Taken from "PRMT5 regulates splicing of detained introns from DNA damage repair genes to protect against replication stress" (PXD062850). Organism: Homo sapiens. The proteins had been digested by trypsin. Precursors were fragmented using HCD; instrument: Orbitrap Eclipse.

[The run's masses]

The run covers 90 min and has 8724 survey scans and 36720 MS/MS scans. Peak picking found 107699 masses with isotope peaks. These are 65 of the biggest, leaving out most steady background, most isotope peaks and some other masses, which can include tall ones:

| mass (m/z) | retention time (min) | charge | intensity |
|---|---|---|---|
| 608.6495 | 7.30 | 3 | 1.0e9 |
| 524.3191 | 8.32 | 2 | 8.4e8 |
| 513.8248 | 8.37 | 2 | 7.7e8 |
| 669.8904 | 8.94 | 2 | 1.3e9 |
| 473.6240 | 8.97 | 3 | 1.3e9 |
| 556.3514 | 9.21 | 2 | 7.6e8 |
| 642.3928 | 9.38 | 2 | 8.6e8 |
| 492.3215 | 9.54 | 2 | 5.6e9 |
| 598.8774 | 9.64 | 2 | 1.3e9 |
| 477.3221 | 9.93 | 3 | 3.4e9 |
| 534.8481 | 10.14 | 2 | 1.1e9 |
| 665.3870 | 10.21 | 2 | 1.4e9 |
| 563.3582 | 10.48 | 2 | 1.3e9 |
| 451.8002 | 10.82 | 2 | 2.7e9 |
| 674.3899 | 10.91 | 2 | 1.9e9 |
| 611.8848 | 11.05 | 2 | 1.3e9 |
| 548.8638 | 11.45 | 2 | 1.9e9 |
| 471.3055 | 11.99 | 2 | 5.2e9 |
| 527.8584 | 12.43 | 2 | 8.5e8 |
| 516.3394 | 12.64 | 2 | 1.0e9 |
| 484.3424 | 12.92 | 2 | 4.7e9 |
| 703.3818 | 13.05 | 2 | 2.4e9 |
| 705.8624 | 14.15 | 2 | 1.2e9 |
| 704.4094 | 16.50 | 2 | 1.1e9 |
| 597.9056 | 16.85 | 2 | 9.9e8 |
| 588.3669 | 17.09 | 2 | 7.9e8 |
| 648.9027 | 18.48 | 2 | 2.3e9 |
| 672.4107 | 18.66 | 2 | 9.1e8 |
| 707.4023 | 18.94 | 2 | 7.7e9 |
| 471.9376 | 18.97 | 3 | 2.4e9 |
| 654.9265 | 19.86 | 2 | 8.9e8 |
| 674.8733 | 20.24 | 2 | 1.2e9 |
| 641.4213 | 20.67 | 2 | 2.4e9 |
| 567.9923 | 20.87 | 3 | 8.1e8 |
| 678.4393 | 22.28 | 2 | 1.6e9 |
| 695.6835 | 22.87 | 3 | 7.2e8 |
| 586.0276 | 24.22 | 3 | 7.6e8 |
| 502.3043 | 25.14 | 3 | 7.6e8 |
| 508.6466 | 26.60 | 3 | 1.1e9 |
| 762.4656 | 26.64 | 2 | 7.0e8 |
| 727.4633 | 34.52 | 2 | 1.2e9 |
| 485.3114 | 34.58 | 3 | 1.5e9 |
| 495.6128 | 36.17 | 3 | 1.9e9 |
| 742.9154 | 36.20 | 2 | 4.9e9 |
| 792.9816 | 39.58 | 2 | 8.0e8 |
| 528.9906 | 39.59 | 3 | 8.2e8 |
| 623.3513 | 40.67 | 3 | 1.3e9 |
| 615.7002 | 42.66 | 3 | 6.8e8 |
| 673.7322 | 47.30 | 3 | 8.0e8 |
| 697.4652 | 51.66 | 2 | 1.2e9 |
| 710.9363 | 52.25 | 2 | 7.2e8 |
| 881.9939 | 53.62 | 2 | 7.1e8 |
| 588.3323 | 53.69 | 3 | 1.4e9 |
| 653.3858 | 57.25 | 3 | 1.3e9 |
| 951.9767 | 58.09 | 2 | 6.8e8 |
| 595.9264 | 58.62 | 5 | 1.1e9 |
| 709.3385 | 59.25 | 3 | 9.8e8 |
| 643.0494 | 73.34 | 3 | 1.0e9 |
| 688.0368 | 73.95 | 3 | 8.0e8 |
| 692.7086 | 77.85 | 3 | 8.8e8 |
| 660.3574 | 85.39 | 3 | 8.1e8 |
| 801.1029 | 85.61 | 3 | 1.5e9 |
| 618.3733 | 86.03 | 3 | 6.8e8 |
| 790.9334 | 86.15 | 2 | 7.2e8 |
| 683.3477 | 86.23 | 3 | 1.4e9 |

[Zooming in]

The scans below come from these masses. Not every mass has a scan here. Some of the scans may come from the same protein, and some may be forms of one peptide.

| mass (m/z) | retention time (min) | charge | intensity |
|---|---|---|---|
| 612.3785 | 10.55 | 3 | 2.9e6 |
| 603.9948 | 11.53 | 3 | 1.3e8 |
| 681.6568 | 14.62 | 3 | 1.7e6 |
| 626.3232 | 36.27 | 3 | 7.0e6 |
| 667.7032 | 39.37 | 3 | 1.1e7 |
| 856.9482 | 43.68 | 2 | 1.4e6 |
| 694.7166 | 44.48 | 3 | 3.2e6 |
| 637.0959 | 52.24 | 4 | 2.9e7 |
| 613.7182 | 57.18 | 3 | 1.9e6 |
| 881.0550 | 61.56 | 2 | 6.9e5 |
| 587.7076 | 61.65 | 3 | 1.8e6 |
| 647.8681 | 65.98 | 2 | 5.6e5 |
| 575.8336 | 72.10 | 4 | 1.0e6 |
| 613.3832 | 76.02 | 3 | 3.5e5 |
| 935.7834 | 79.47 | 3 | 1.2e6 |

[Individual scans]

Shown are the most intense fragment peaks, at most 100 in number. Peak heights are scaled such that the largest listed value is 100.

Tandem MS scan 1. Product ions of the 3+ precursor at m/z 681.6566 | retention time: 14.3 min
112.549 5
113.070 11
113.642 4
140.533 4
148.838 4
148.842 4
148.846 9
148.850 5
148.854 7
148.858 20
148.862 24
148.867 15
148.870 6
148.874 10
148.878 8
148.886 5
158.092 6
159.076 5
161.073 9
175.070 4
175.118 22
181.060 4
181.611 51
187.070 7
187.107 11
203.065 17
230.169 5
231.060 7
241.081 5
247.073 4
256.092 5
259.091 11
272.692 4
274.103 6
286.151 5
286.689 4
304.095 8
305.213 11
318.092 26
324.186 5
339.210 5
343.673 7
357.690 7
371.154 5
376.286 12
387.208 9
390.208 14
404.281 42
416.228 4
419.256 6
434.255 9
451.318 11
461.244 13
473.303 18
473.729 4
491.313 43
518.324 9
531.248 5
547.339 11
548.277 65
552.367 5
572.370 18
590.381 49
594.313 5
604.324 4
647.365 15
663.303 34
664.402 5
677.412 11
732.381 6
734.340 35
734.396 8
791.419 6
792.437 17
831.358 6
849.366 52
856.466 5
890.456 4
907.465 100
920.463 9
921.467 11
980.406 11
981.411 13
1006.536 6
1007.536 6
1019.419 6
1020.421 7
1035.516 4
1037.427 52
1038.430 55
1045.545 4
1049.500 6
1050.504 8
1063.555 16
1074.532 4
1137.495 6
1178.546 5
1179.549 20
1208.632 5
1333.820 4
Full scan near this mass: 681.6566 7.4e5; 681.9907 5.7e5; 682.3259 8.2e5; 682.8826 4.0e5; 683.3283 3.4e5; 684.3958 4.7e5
Best hit: (tmtpro)-VSVSDDVGMDADSASQR - very high
Annotation: 158.09 y1-NH3, 159.08 SA internal, 175.07 SD-CO internal, 175.12 y1, 187.07 DA internal, 187.11 SV internal, 203.07 SD internal, 231.06 DD internal, 247.07 MD internal, 256.09 ADS-H2O internal, 274.10 ADS internal, 286.15 y2-NH3, 304.10 GMD internal, 305.21 cleaved tag, 318.09 SDD internal, 376.29 a1, 390.21 y3, 404.28 b1, 461.24 y4, 473.30 b2-H2O, 491.31 b2, 531.25 y5-NH3, 548.28 y5, 572.37 b3-H2O, 590.38 b3, 663.30 y6, 677.41 b4, 734.34 y7, 792.44 b5, 831.36 y8-H2O, 849.37 y8, 907.47 b6, 980.41 y9, 981.41 y9 13C, 1006.54 b7, 1007.54 b7 13C, 1019.42 y10-H2O, 1020.42 y10-H2O 13C, 1037.43 y10, 1038.43 y10 13C, 1045.55 b8-H2O, 1063.56 b8

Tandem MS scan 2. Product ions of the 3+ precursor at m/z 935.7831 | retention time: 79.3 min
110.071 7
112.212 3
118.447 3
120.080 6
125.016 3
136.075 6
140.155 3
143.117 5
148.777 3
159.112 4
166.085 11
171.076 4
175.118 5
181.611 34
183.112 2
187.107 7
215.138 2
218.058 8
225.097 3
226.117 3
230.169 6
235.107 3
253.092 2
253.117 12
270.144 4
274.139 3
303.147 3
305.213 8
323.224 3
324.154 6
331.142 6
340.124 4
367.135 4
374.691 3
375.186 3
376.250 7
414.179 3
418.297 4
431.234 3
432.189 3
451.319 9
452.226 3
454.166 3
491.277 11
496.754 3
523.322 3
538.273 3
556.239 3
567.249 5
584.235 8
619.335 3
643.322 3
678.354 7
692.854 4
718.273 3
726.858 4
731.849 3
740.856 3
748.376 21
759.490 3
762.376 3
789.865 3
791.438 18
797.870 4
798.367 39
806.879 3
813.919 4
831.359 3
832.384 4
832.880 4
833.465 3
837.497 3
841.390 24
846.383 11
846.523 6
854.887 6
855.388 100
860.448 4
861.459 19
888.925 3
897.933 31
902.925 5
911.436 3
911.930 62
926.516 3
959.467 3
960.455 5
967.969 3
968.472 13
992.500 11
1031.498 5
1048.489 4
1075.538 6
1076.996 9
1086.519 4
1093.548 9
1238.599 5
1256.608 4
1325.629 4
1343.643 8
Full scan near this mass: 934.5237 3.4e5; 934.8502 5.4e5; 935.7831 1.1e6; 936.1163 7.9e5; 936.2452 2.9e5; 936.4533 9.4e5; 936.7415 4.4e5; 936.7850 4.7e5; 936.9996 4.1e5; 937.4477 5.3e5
Best hit: (tmtpro)-ADQELMTYSHDNIIC(cam)GITSVSF - very high
Annotation: 110.07 imm H, 120.08 imm F, 136.08 imm Y, 159.11 SV-CO internal, 166.09 y1, 187.11 SV internal, 215.14 IT internal, 218.06 C(cam)G internal, 225.10 SH internal, 235.11 y2-H2O, 253.09 HD internal, 253.12 y2, 274.14 SVS internal, 305.21 cleaved tag, 331.14 IC(cam)G internal, 340.12 SHD internal, 367.14 HDN internal, 375.19 TSVS internal, 376.25 b1, 432.19 C(cam)GIT internal, 454.17 SHDN internal, 491.28 b2, 619.34 b3, 731.85 y13^2+, 740.86 b10^2+, 748.38 b4, 798.37 b11^2+, 833.47 a5, 846.38 b12-H2O^2+, 855.39 b12^2+, 861.46 b5, 902.93 b13-H2O^2+, 911.93 b13^2+, 959.47 b14-H2O^2+, 968.47 b14^2+, 992.50 b6, 1048.49 b15^2+, 1075.54 b7-H2O, 1077.00 b16^2+, 1093.55 b7, 1238.60 b8-H2O, 1256.61 b8, 1325.63 y12, 1343.64 b9

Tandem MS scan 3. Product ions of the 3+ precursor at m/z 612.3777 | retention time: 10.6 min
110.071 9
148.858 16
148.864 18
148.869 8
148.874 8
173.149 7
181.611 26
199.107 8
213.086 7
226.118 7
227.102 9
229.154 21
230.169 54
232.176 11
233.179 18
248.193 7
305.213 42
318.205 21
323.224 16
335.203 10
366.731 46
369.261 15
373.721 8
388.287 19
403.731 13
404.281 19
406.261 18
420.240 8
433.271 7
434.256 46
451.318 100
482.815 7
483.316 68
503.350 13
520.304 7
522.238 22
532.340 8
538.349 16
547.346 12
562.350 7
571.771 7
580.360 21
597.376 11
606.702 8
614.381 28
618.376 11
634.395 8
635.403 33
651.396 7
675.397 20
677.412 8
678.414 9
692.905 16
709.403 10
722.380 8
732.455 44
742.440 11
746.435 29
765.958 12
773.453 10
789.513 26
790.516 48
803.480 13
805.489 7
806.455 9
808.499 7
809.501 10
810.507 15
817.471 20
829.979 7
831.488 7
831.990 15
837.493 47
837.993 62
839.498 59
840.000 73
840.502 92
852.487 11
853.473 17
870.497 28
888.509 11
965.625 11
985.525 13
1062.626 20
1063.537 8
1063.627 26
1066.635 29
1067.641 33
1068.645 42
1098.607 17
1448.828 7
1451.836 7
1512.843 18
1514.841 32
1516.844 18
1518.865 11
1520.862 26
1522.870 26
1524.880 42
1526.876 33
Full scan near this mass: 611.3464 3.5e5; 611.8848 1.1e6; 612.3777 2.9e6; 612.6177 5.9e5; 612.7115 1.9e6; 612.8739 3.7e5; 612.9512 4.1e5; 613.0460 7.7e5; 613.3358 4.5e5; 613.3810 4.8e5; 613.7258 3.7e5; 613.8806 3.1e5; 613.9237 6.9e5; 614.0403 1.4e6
Best hit: (tmtpro)-K(tmtpro)LDQQYK(tmtpro) - very high
Annotation: 305.21 cleaved tag, 369.26 b1^2+, 451.32 y1, 483.32 b3^2+, 547.35 b4^2+, 606.70 precursor-NH3^3+, 614.38 y2, 692.91 b6^2+, 742.44 y3, 852.49 y4-H2O, 853.47 y4-NH3, 870.50 y4, 965.63 b3, 985.53 y5, 1098.61 y6

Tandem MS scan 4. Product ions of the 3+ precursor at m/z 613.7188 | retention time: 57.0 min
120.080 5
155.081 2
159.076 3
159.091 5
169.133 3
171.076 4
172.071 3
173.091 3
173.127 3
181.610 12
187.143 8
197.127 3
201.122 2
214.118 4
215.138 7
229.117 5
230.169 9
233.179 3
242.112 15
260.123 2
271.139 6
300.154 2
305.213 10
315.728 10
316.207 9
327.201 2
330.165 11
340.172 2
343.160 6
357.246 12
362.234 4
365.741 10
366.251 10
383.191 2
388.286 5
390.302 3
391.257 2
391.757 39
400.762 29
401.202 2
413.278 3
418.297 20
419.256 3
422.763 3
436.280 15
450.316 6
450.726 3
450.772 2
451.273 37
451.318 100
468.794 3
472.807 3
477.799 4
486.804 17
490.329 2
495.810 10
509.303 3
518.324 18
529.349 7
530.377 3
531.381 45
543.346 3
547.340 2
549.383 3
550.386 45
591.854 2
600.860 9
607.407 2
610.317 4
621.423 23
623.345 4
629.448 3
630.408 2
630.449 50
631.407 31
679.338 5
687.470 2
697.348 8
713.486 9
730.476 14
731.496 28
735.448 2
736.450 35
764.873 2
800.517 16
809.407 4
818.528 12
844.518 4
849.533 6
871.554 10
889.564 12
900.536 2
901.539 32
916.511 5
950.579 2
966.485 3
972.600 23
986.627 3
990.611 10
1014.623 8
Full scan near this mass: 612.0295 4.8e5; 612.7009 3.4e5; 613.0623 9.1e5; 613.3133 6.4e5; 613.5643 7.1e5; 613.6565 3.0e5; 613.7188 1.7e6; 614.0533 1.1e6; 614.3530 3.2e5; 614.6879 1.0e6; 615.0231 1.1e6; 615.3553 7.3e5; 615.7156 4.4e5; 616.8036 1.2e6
Best hit: (tmtpro)-LIVTSATLDAVK(tmtpro) - very high
Annotation: 155.08 AT-H2O internal, 159.08 SA internal, 173.09 AT internal, 173.13 VT-CO internal, 187.14 TL-CO internal, 197.13 TL-H2O internal, 201.12 VT internal, 215.14 TL internal, 229.12 LD internal, 242.11 TSA-H2O internal, 260.12 TSA internal, 300.15 LDA internal, 305.21 cleaved tag, 330.17 TLD internal, 390.30 a1, 401.20 ATLD internal, 418.30 b1, 451.32 y1, 531.38 b2, 550.39 y2, 621.42 y3, 630.45 b3, 713.49 b4-H2O, 731.50 b4, 736.45 y4, 800.52 b5-H2O, 818.53 b5, 849.53 y5, 871.55 b6-H2O, 889.56 b6, 950.58 y6, 972.60 b7-H2O, 990.61 b7

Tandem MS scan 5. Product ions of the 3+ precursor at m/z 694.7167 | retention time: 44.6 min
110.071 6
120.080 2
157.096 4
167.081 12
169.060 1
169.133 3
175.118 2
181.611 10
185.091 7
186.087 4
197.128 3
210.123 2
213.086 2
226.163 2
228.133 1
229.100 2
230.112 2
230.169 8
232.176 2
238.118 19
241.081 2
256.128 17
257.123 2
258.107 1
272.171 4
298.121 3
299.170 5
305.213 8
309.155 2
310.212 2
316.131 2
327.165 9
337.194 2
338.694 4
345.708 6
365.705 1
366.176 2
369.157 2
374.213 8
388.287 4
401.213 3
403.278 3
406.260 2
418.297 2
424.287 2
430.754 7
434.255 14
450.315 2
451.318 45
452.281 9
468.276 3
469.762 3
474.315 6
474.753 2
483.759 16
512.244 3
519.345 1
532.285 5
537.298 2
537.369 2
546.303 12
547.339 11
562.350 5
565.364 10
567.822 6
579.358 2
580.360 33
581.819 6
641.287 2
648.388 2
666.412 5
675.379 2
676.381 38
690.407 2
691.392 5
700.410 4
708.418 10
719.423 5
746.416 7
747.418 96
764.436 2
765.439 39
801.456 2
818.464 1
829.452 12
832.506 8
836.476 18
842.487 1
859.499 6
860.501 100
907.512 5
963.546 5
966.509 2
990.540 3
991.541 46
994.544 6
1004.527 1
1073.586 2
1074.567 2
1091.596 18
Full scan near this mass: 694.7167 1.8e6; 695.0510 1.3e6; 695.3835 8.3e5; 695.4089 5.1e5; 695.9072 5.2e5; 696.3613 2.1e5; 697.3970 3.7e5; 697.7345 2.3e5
Best hit: (tmtpro)-ELEALMPSAAGQEK(tmtpro) - very high
Annotation: 157.10 PS-CO internal, 167.08 PS-H2O internal, 185.09 PS internal, 186.09 GQ internal, 226.16 y1^2+, 229.10 MP internal, 230.11 SAA internal, 238.12 PSA-H2O internal, 256.13 PSA internal, 257.12 AGQ internal, 258.11 QE internal, 298.12 MPS-H2O internal, 305.21 cleaved tag, 316.13 MPS internal, 327.17 PSAA internal, 345.71 y3-H2O^2+, 406.26 a1, 434.26 b1, 451.32 y1, 512.24 PSAAGQ internal, 519.35 a2, 537.30 y8-H2O^2+, 546.30 y8^2+, 547.34 b2, 562.35 y2-H2O, 580.36 y2, 648.39 a3, 676.38 b3, 690.41 y3-H2O, 691.39 y3-NH3, 708.42 y3, 719.42 a4, 747.42 b4, 765.44 y4, 818.46 y5-H2O, 832.51 a5, 836.48 y5, 842.49 b5-H2O, 860.50 b5, 907.51 y6, 963.55 a6, 991.54 b6, 994.54 y7, 1073.59 y8-H2O, 1074.57 y8-NH3, 1091.60 y8

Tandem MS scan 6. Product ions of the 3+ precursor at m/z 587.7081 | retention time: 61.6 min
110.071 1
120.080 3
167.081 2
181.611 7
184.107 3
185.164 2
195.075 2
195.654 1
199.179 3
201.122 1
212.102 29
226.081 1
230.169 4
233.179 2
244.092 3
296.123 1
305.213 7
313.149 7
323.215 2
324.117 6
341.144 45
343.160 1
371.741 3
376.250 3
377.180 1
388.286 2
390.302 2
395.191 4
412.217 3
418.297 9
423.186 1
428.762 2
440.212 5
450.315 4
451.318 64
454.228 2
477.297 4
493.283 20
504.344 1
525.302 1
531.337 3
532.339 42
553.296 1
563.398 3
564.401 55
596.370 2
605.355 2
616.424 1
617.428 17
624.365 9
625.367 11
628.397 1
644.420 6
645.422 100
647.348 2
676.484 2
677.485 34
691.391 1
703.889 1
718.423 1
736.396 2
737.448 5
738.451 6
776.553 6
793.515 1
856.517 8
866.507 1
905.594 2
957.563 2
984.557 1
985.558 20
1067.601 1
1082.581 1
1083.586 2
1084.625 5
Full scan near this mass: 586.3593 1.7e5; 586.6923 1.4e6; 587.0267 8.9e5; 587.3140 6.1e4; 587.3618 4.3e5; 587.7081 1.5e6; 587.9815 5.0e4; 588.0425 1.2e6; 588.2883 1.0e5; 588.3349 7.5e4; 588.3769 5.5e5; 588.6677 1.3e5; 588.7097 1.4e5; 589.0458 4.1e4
Best hit: (tmtpro)-INIPNEVLLK(tmtpro) - very high
Annotation: 184.11 PN-CO internal, 212.10 PN internal, 226.08 NE-H2O internal, 244.09 NE internal, 305.21 cleaved tag, 341.14 PNE internal, 343.16 NEV internal, 390.30 a1, 418.30 b1, 440.21 PNEV internal, 451.32 y1, 454.23 IPNE internal, 504.34 a2, 532.34 b2, 553.30 PNEVL internal, 564.40 y2, 617.43 a3, 628.40 b3-NH3, 645.42 b3, 677.49 y3, 776.55 y4, 856.52 b5, 905.59 y5, 957.56 a6, 985.56 b6, 1067.60 b7-NH3, 1084.63 b7

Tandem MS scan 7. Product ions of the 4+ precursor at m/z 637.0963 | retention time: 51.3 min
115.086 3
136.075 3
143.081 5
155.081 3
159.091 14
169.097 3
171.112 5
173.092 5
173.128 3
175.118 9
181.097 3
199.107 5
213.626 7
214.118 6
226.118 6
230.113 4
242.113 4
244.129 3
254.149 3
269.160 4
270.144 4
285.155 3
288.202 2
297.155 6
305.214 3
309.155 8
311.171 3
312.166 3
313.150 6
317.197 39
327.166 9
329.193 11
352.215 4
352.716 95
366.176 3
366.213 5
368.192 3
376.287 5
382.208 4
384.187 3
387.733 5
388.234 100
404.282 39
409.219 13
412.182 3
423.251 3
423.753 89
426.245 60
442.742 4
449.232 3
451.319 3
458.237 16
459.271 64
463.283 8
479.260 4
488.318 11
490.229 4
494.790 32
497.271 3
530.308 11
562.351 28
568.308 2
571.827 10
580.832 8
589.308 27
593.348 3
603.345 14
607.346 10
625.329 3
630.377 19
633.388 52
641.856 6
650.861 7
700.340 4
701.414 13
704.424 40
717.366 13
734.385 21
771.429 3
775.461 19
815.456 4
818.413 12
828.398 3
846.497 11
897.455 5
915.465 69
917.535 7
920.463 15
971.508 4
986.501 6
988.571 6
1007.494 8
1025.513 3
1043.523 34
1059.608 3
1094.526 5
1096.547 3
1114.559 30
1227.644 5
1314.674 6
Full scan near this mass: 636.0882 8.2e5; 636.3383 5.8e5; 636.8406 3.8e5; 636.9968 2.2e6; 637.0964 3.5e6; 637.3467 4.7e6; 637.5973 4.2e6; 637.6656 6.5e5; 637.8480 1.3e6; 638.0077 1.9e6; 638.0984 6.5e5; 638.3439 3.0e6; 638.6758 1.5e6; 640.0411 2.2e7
Best hit: (tmtpro)-GTVAAAAAAATASIAGAPTQYPPGR - very high
Annotation: 136.08 imm Y, 175.12 y1, 213.63 y4^2+, 214.12 AAA internal, 226.12 GAP internal, 244.13 AAT internal, 270.14 APT internal, 285.16 AAAA internal, 297.16 AGAP internal, 305.21 cleaved tag, 309.16 PTQ-H2O internal, 312.17 y3-NH3, 327.17 PTQ internal, 329.19 y3, 409.22 y4-NH3, 426.25 y4, 449.23 y8-H2O^2+, 458.24 y8^2+, 463.28 b2, 490.23 PTQY internal, 562.35 b3, 589.31 y5, 633.39 b4, 700.34 y6-NH3, 704.42 b5, 717.37 y6, 775.46 b6, 818.41 y7, 846.50 b7, 897.46 y8-H2O, 915.47 y8, 917.54 b8, 986.50 y9, 988.57 b9, 1025.51 y10-H2O, 1043.52 y10, 1059.61 b10, 1096.55 y11-H2O, 1114.56 y11, 1227.64 y12, 1314.67 y13

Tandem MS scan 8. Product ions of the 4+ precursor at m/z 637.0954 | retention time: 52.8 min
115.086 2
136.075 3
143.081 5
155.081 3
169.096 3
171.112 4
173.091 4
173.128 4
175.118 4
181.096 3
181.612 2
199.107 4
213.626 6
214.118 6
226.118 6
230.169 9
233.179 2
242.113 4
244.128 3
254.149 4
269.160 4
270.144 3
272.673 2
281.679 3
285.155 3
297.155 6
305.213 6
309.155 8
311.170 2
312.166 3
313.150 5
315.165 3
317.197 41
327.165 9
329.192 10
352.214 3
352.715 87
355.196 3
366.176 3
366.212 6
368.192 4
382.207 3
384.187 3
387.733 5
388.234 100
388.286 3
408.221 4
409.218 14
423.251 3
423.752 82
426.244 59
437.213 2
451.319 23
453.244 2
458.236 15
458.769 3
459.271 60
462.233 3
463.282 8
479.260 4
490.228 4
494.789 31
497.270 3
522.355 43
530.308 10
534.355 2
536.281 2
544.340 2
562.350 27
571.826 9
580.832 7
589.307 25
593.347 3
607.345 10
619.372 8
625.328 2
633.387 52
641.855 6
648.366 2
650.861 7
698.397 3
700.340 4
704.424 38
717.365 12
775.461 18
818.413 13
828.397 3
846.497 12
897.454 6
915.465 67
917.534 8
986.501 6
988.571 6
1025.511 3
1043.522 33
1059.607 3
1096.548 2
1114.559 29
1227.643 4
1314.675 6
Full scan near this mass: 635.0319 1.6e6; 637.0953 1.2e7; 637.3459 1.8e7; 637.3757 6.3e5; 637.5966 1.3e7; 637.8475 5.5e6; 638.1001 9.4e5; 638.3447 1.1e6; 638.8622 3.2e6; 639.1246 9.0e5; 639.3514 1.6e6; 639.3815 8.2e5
The same precursor as scan 7, but 2 min later. Shared peaks include scan 7's y7, y8, y8^2+, y9, y10, y11, y12 and y13.
Best hit: (tmtpro)-GTVAAAAAAATASIAGAPTQYPPGR - very high
Annotation: 115.09 AA-CO internal, 136.08 imm Y, 143.08 AA internal, 155.08 PG internal, 169.10 AP internal, 171.11 VA internal, 173.09 AT internal, 175.12 y1, 181.10 PT-H2O internal, 199.11 PT internal, 213.63 y4^2+, 214.12 AAA internal, 226.12 GAP internal, 244.13 AAT internal, 270.14 APT internal, 285.16 AAAA internal, 297.16 AGAP internal, 305.21 cleaved tag, 309.16 PTQ-H2O internal, 312.17 y3-NH3, 315.17 AAAT internal, 327.17 PTQ internal, 329.19 y3, 409.22 y4-NH3, 426.24 y4, 458.24 y8^2+, 463.28 b2, 490.23 PTQY internal, 534.36 a3, 544.34 b3-H2O, 562.35 b3, 589.31 y5, 633.39 b4, 700.34 y6-NH3, 704.42 b5, 717.37 y6, 775.46 b6, 818.41 y7, 846.50 b7, 897.45 y8-H2O, 915.47 y8, 917.53 b8, 986.50 y9, 988.57 b9, 1025.51 y10-H2O, 1043.52 y10, 1059.61 b10, 1096.55 y11-H2O, 1114.56 y11, 1227.64 y12, 1314.68 y13

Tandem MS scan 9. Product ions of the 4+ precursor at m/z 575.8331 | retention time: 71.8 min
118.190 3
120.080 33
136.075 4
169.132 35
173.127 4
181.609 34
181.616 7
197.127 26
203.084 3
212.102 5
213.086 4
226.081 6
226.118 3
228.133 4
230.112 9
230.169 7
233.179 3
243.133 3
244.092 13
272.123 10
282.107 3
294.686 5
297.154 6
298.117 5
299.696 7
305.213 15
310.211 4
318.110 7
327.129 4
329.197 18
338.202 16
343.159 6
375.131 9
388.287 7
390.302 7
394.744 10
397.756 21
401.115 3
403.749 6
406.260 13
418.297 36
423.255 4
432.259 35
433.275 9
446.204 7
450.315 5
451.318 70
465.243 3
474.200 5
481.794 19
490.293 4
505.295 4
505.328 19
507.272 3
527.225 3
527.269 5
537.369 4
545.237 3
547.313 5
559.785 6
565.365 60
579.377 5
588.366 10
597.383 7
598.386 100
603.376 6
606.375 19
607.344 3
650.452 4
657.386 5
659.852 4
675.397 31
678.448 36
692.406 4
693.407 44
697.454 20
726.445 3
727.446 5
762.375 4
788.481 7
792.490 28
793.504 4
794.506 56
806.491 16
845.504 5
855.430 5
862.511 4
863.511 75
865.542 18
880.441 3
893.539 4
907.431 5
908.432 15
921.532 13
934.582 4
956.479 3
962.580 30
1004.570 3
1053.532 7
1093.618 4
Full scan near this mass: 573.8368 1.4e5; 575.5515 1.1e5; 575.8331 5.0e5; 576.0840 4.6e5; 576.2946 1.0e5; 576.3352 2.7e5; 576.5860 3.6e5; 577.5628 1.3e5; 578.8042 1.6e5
Best hit: (tmtpro)-TVTSLGVMADGVAPVFK(tmtpro) - very high
Annotation: 120.08 imm F, 169.13 PV-CO internal, 197.13 PV internal, 203.08 MA internal, 228.13 GVA internal, 244.09 ADG internal, 272.12 DGV internal, 299.70 y2^2+, 305.21 cleaved tag, 318.11 MAD internal, 343.16 ADGV internal, 375.13 MADG internal, 397.76 y4^2+, 406.26 b1, 433.28 y5^2+, 451.32 y1, 505.33 b2, 588.37 b3-H2O, 598.39 y2, 606.38 b3, 675.40 b4-H2O, 693.41 b4, 697.45 y3, 788.48 b5-H2O, 794.51 y4, 806.49 b5, 845.50 b6-H2O, 863.51 b6, 865.54 y5, 934.58 a7, 962.58 b7, 1093.62 b8

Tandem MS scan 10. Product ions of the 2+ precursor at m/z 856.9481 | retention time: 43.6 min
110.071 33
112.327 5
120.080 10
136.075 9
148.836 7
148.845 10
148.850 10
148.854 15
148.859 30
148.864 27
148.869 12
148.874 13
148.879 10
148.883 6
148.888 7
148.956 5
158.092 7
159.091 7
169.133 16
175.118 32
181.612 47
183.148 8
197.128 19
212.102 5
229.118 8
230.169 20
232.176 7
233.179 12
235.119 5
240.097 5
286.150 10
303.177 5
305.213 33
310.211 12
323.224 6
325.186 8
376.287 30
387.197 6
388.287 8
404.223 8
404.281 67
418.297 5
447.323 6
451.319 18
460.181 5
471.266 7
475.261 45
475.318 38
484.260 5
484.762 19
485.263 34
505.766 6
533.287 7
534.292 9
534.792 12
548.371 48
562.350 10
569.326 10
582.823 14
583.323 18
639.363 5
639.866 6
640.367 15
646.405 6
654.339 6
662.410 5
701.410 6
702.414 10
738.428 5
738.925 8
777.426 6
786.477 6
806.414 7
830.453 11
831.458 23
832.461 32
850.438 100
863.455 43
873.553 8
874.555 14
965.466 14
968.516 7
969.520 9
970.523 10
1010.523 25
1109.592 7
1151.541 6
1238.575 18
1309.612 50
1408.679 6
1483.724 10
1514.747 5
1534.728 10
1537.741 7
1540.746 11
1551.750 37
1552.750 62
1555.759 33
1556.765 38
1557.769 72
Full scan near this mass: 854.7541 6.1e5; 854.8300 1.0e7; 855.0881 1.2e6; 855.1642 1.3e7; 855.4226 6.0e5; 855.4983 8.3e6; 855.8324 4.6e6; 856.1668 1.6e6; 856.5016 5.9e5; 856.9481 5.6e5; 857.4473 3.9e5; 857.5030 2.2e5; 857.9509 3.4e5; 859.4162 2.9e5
Best hit: (tmtpro)-VASWDFVEATQR - very high
Annotation: 120.08 imm F, 158.09 y1-NH3, 159.09 imm W, 175.12 y1, 286.15 y2-NH3, 303.18 y2, 305.21 cleaved tag, 376.29 a1, 387.20 y3-NH3, 404.22 y3, 404.28 b1, 447.32 a2, 460.18 ASWD internal, 475.26 y4, 475.32 b2, 562.35 b3, 850.44 y7, 863.46 b5, 965.47 y8, 1010.52 b6, 1109.59 b7, 1151.54 y9, 1238.58 y10, 1309.61 y11

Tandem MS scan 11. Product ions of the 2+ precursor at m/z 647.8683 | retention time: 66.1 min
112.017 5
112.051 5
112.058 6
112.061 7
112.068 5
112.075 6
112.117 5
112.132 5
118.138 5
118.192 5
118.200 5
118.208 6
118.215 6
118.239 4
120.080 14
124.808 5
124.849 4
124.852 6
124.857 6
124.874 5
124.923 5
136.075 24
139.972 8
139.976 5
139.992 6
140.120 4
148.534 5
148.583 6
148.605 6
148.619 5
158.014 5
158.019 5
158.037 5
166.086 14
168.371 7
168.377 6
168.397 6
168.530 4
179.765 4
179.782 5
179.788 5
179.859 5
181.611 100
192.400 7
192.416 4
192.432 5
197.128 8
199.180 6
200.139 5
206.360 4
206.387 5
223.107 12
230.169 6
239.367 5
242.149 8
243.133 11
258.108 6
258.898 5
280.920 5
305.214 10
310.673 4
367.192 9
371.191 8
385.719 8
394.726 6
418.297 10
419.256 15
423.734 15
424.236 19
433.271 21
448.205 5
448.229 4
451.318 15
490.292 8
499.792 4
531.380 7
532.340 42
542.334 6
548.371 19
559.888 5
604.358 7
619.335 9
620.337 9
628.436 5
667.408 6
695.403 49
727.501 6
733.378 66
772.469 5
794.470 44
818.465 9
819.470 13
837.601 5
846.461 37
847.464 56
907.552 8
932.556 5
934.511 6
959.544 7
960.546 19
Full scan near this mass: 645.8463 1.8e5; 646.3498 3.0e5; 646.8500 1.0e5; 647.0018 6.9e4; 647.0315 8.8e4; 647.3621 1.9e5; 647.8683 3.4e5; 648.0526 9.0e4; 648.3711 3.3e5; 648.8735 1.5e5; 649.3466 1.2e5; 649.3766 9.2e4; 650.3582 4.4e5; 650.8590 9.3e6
Best hit: (tmtpro)-QGENLILGF - very high
Annotation: 120.08 imm F, 166.09 y1, 223.11 y2, 305.21 cleaved tag, 433.27 b1, 490.29 b2, 619.34 b3, 733.38 b4, 818.47 a5, 846.46 b5, 959.54 b6

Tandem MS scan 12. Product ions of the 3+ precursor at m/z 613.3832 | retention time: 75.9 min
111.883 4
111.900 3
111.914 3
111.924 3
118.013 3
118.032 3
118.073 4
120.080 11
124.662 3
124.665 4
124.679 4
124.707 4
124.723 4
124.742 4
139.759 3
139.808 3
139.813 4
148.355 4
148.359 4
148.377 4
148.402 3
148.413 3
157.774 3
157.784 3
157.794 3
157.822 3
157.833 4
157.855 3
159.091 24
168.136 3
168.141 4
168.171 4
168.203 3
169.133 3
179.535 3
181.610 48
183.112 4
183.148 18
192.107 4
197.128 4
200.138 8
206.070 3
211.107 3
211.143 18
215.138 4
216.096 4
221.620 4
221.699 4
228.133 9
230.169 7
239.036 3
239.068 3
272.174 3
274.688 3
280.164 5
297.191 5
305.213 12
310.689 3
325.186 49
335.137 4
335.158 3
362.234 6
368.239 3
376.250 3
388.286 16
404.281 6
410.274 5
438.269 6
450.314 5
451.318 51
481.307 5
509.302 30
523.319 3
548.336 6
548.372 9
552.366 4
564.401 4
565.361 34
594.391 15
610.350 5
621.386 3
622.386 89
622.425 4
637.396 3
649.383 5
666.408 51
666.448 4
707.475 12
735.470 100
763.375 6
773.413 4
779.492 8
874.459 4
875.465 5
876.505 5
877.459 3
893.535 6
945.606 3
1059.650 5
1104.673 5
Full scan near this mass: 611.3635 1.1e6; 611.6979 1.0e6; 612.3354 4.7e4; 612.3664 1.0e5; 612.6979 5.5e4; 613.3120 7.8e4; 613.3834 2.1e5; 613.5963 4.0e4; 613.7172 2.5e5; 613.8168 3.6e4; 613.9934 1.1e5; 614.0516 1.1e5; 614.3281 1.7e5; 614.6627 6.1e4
Best hit: (tmtpro)-GFLIPLNITNK(tmtpro) - very high
Annotation: 120.08 imm F, 183.15 IP-CO internal, 197.13 IT-H2O internal, 200.14 LN-CO internal, 211.14 IP internal, 215.14 IT internal, 216.10 TN internal, 228.13 LN internal, 305.21 cleaved tag, 325.19 PLN internal, 362.23 b1, 438.27 y5-H2O^2+, 451.32 y1, 481.31 a2, 509.30 b2, 548.34 y2-NH3, 565.36 y2, 594.39 a3, 622.39 b3, 649.38 y3-NH3, 666.41 y3, 707.48 a4, 735.47 b4, 779.49 y4, 876.51 y5-NH3, 893.54 y5, 945.61 b6, 1059.65 b7

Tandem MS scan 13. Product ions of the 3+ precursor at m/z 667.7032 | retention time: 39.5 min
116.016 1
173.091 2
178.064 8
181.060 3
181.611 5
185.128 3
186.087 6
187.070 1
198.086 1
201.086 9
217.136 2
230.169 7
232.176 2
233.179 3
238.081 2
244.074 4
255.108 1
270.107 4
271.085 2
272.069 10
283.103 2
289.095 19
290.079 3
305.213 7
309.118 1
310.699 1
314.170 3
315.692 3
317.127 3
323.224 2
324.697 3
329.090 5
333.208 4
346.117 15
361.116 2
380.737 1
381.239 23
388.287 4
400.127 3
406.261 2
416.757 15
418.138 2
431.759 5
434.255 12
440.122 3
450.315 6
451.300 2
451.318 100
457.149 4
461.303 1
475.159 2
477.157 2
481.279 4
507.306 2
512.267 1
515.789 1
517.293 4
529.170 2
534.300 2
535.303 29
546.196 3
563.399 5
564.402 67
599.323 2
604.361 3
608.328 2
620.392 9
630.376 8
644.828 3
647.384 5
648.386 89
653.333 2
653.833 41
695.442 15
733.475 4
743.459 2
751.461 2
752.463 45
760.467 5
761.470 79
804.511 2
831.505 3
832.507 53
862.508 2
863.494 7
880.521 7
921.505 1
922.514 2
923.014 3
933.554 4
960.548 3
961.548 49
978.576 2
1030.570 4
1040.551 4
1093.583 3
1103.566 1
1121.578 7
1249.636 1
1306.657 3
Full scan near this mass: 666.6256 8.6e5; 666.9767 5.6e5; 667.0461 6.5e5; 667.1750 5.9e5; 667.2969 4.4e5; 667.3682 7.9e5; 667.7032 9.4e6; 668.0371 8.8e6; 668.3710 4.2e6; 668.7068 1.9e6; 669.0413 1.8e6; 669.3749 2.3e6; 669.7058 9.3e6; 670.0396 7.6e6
Best hit: (tmtpro)-ETILAEC(cam)QGMIK(tmtpro) - very high
Annotation: 173.09 AE-CO internal, 185.13 LA internal, 186.09 QG internal, 201.09 AE internal, 272.07 EC(cam)-H2O internal, 289.10 C(cam)Q internal, 290.08 EC(cam) internal, 305.21 cleaved tag, 314.17 LAE internal, 317.13 QGM internal, 346.12 C(cam)QG internal, 361.12 AEC(cam) internal, 400.13 EC(cam)Q-H2O internal, 406.26 a1, 418.14 EC(cam)Q internal, 434.26 b1, 451.32 y1, 475.16 EC(cam)QG internal, 477.16 C(cam)QGM internal, 507.31 a2, 512.27 y6-NH3^2+, 517.29 b2-H2O, 535.30 b2, 564.40 y2, 620.39 a3, 630.38 b3-H2O, 648.39 b3, 695.44 y3, 733.48 a4, 743.46 b4-H2O, 752.46 y4, 761.47 b4, 804.51 a5, 832.51 b5, 863.49 y5-NH3, 880.52 y5, 933.55 a6, 961.55 b6, 1040.55 y6, 1093.58 a7, 1103.57 b7-H2O, 1121.58 b7, 1249.64 b8, 1306.66 b9

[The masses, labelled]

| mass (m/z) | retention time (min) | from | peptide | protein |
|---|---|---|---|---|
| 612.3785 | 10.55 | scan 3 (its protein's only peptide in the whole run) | (tmtpro)-K(tmtpro)LDQQYK(tmtpro) | SUDS3 (rests on one peptide) |
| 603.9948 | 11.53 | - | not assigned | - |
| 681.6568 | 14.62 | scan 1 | (tmtpro)-VSVSDDVGMDADSASQR | MED13 |
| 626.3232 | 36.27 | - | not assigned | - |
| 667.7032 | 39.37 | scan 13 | (tmtpro)-ETILAEC(cam)QGMIK(tmtpro) | CUL5 |
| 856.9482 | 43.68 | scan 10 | (tmtpro)-VASWDFVEATQR | MED13 |
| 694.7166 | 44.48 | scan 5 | (tmtpro)-ELEALMPSAAGQEK(tmtpro) | DHX8 |
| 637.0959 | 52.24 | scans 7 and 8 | (tmtpro)-GTVAAAAAAATASIAGAPTQYPPGR | SNRPB |
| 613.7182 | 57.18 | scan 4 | (tmtpro)-LIVTSATLDAVK(tmtpro) | DHX8 |
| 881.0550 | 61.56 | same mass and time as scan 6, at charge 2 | (tmtpro)-INIPNEVLLK(tmtpro) | ZNF518A |
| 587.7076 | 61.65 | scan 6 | (tmtpro)-INIPNEVLLK(tmtpro) | ZNF518A |
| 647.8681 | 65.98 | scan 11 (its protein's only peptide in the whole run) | (tmtpro)-QGENLILGF | TAX1BP3 (rests on one peptide) |
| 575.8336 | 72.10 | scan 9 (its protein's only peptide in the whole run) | (tmtpro)-TVTSLGVMADGVAPVFK(tmtpro) | WBP4 (rests on one peptide) |
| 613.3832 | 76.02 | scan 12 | (tmtpro)-GFLIPLNITNK(tmtpro) | ZNF518A |
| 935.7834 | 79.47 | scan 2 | (tmtpro)-ADQELMTYSHDNIIC(cam)GITSVSF | GNB1 |

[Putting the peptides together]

- Scans 1 and 10: 2 peptides of Mediator of RNA polymerase II transcription subunit 13 (MED13, Q9UHV7). These scans cover residues 410-421 and 480-496 of its 2174 residues.
- Scans 4 and 5: 2 peptides of ATP-dependent RNA helicase DHX8 (DHX8, Q14562). These scans cover residues 148-161 and 713-724 of its 1220 residues.
- Scans 6 and 12: 2 peptides of Zinc finger protein 518A (ZNF518A, Q6AHZ1). These scans cover residues 55-64 and 937-947 of its 1483 residues.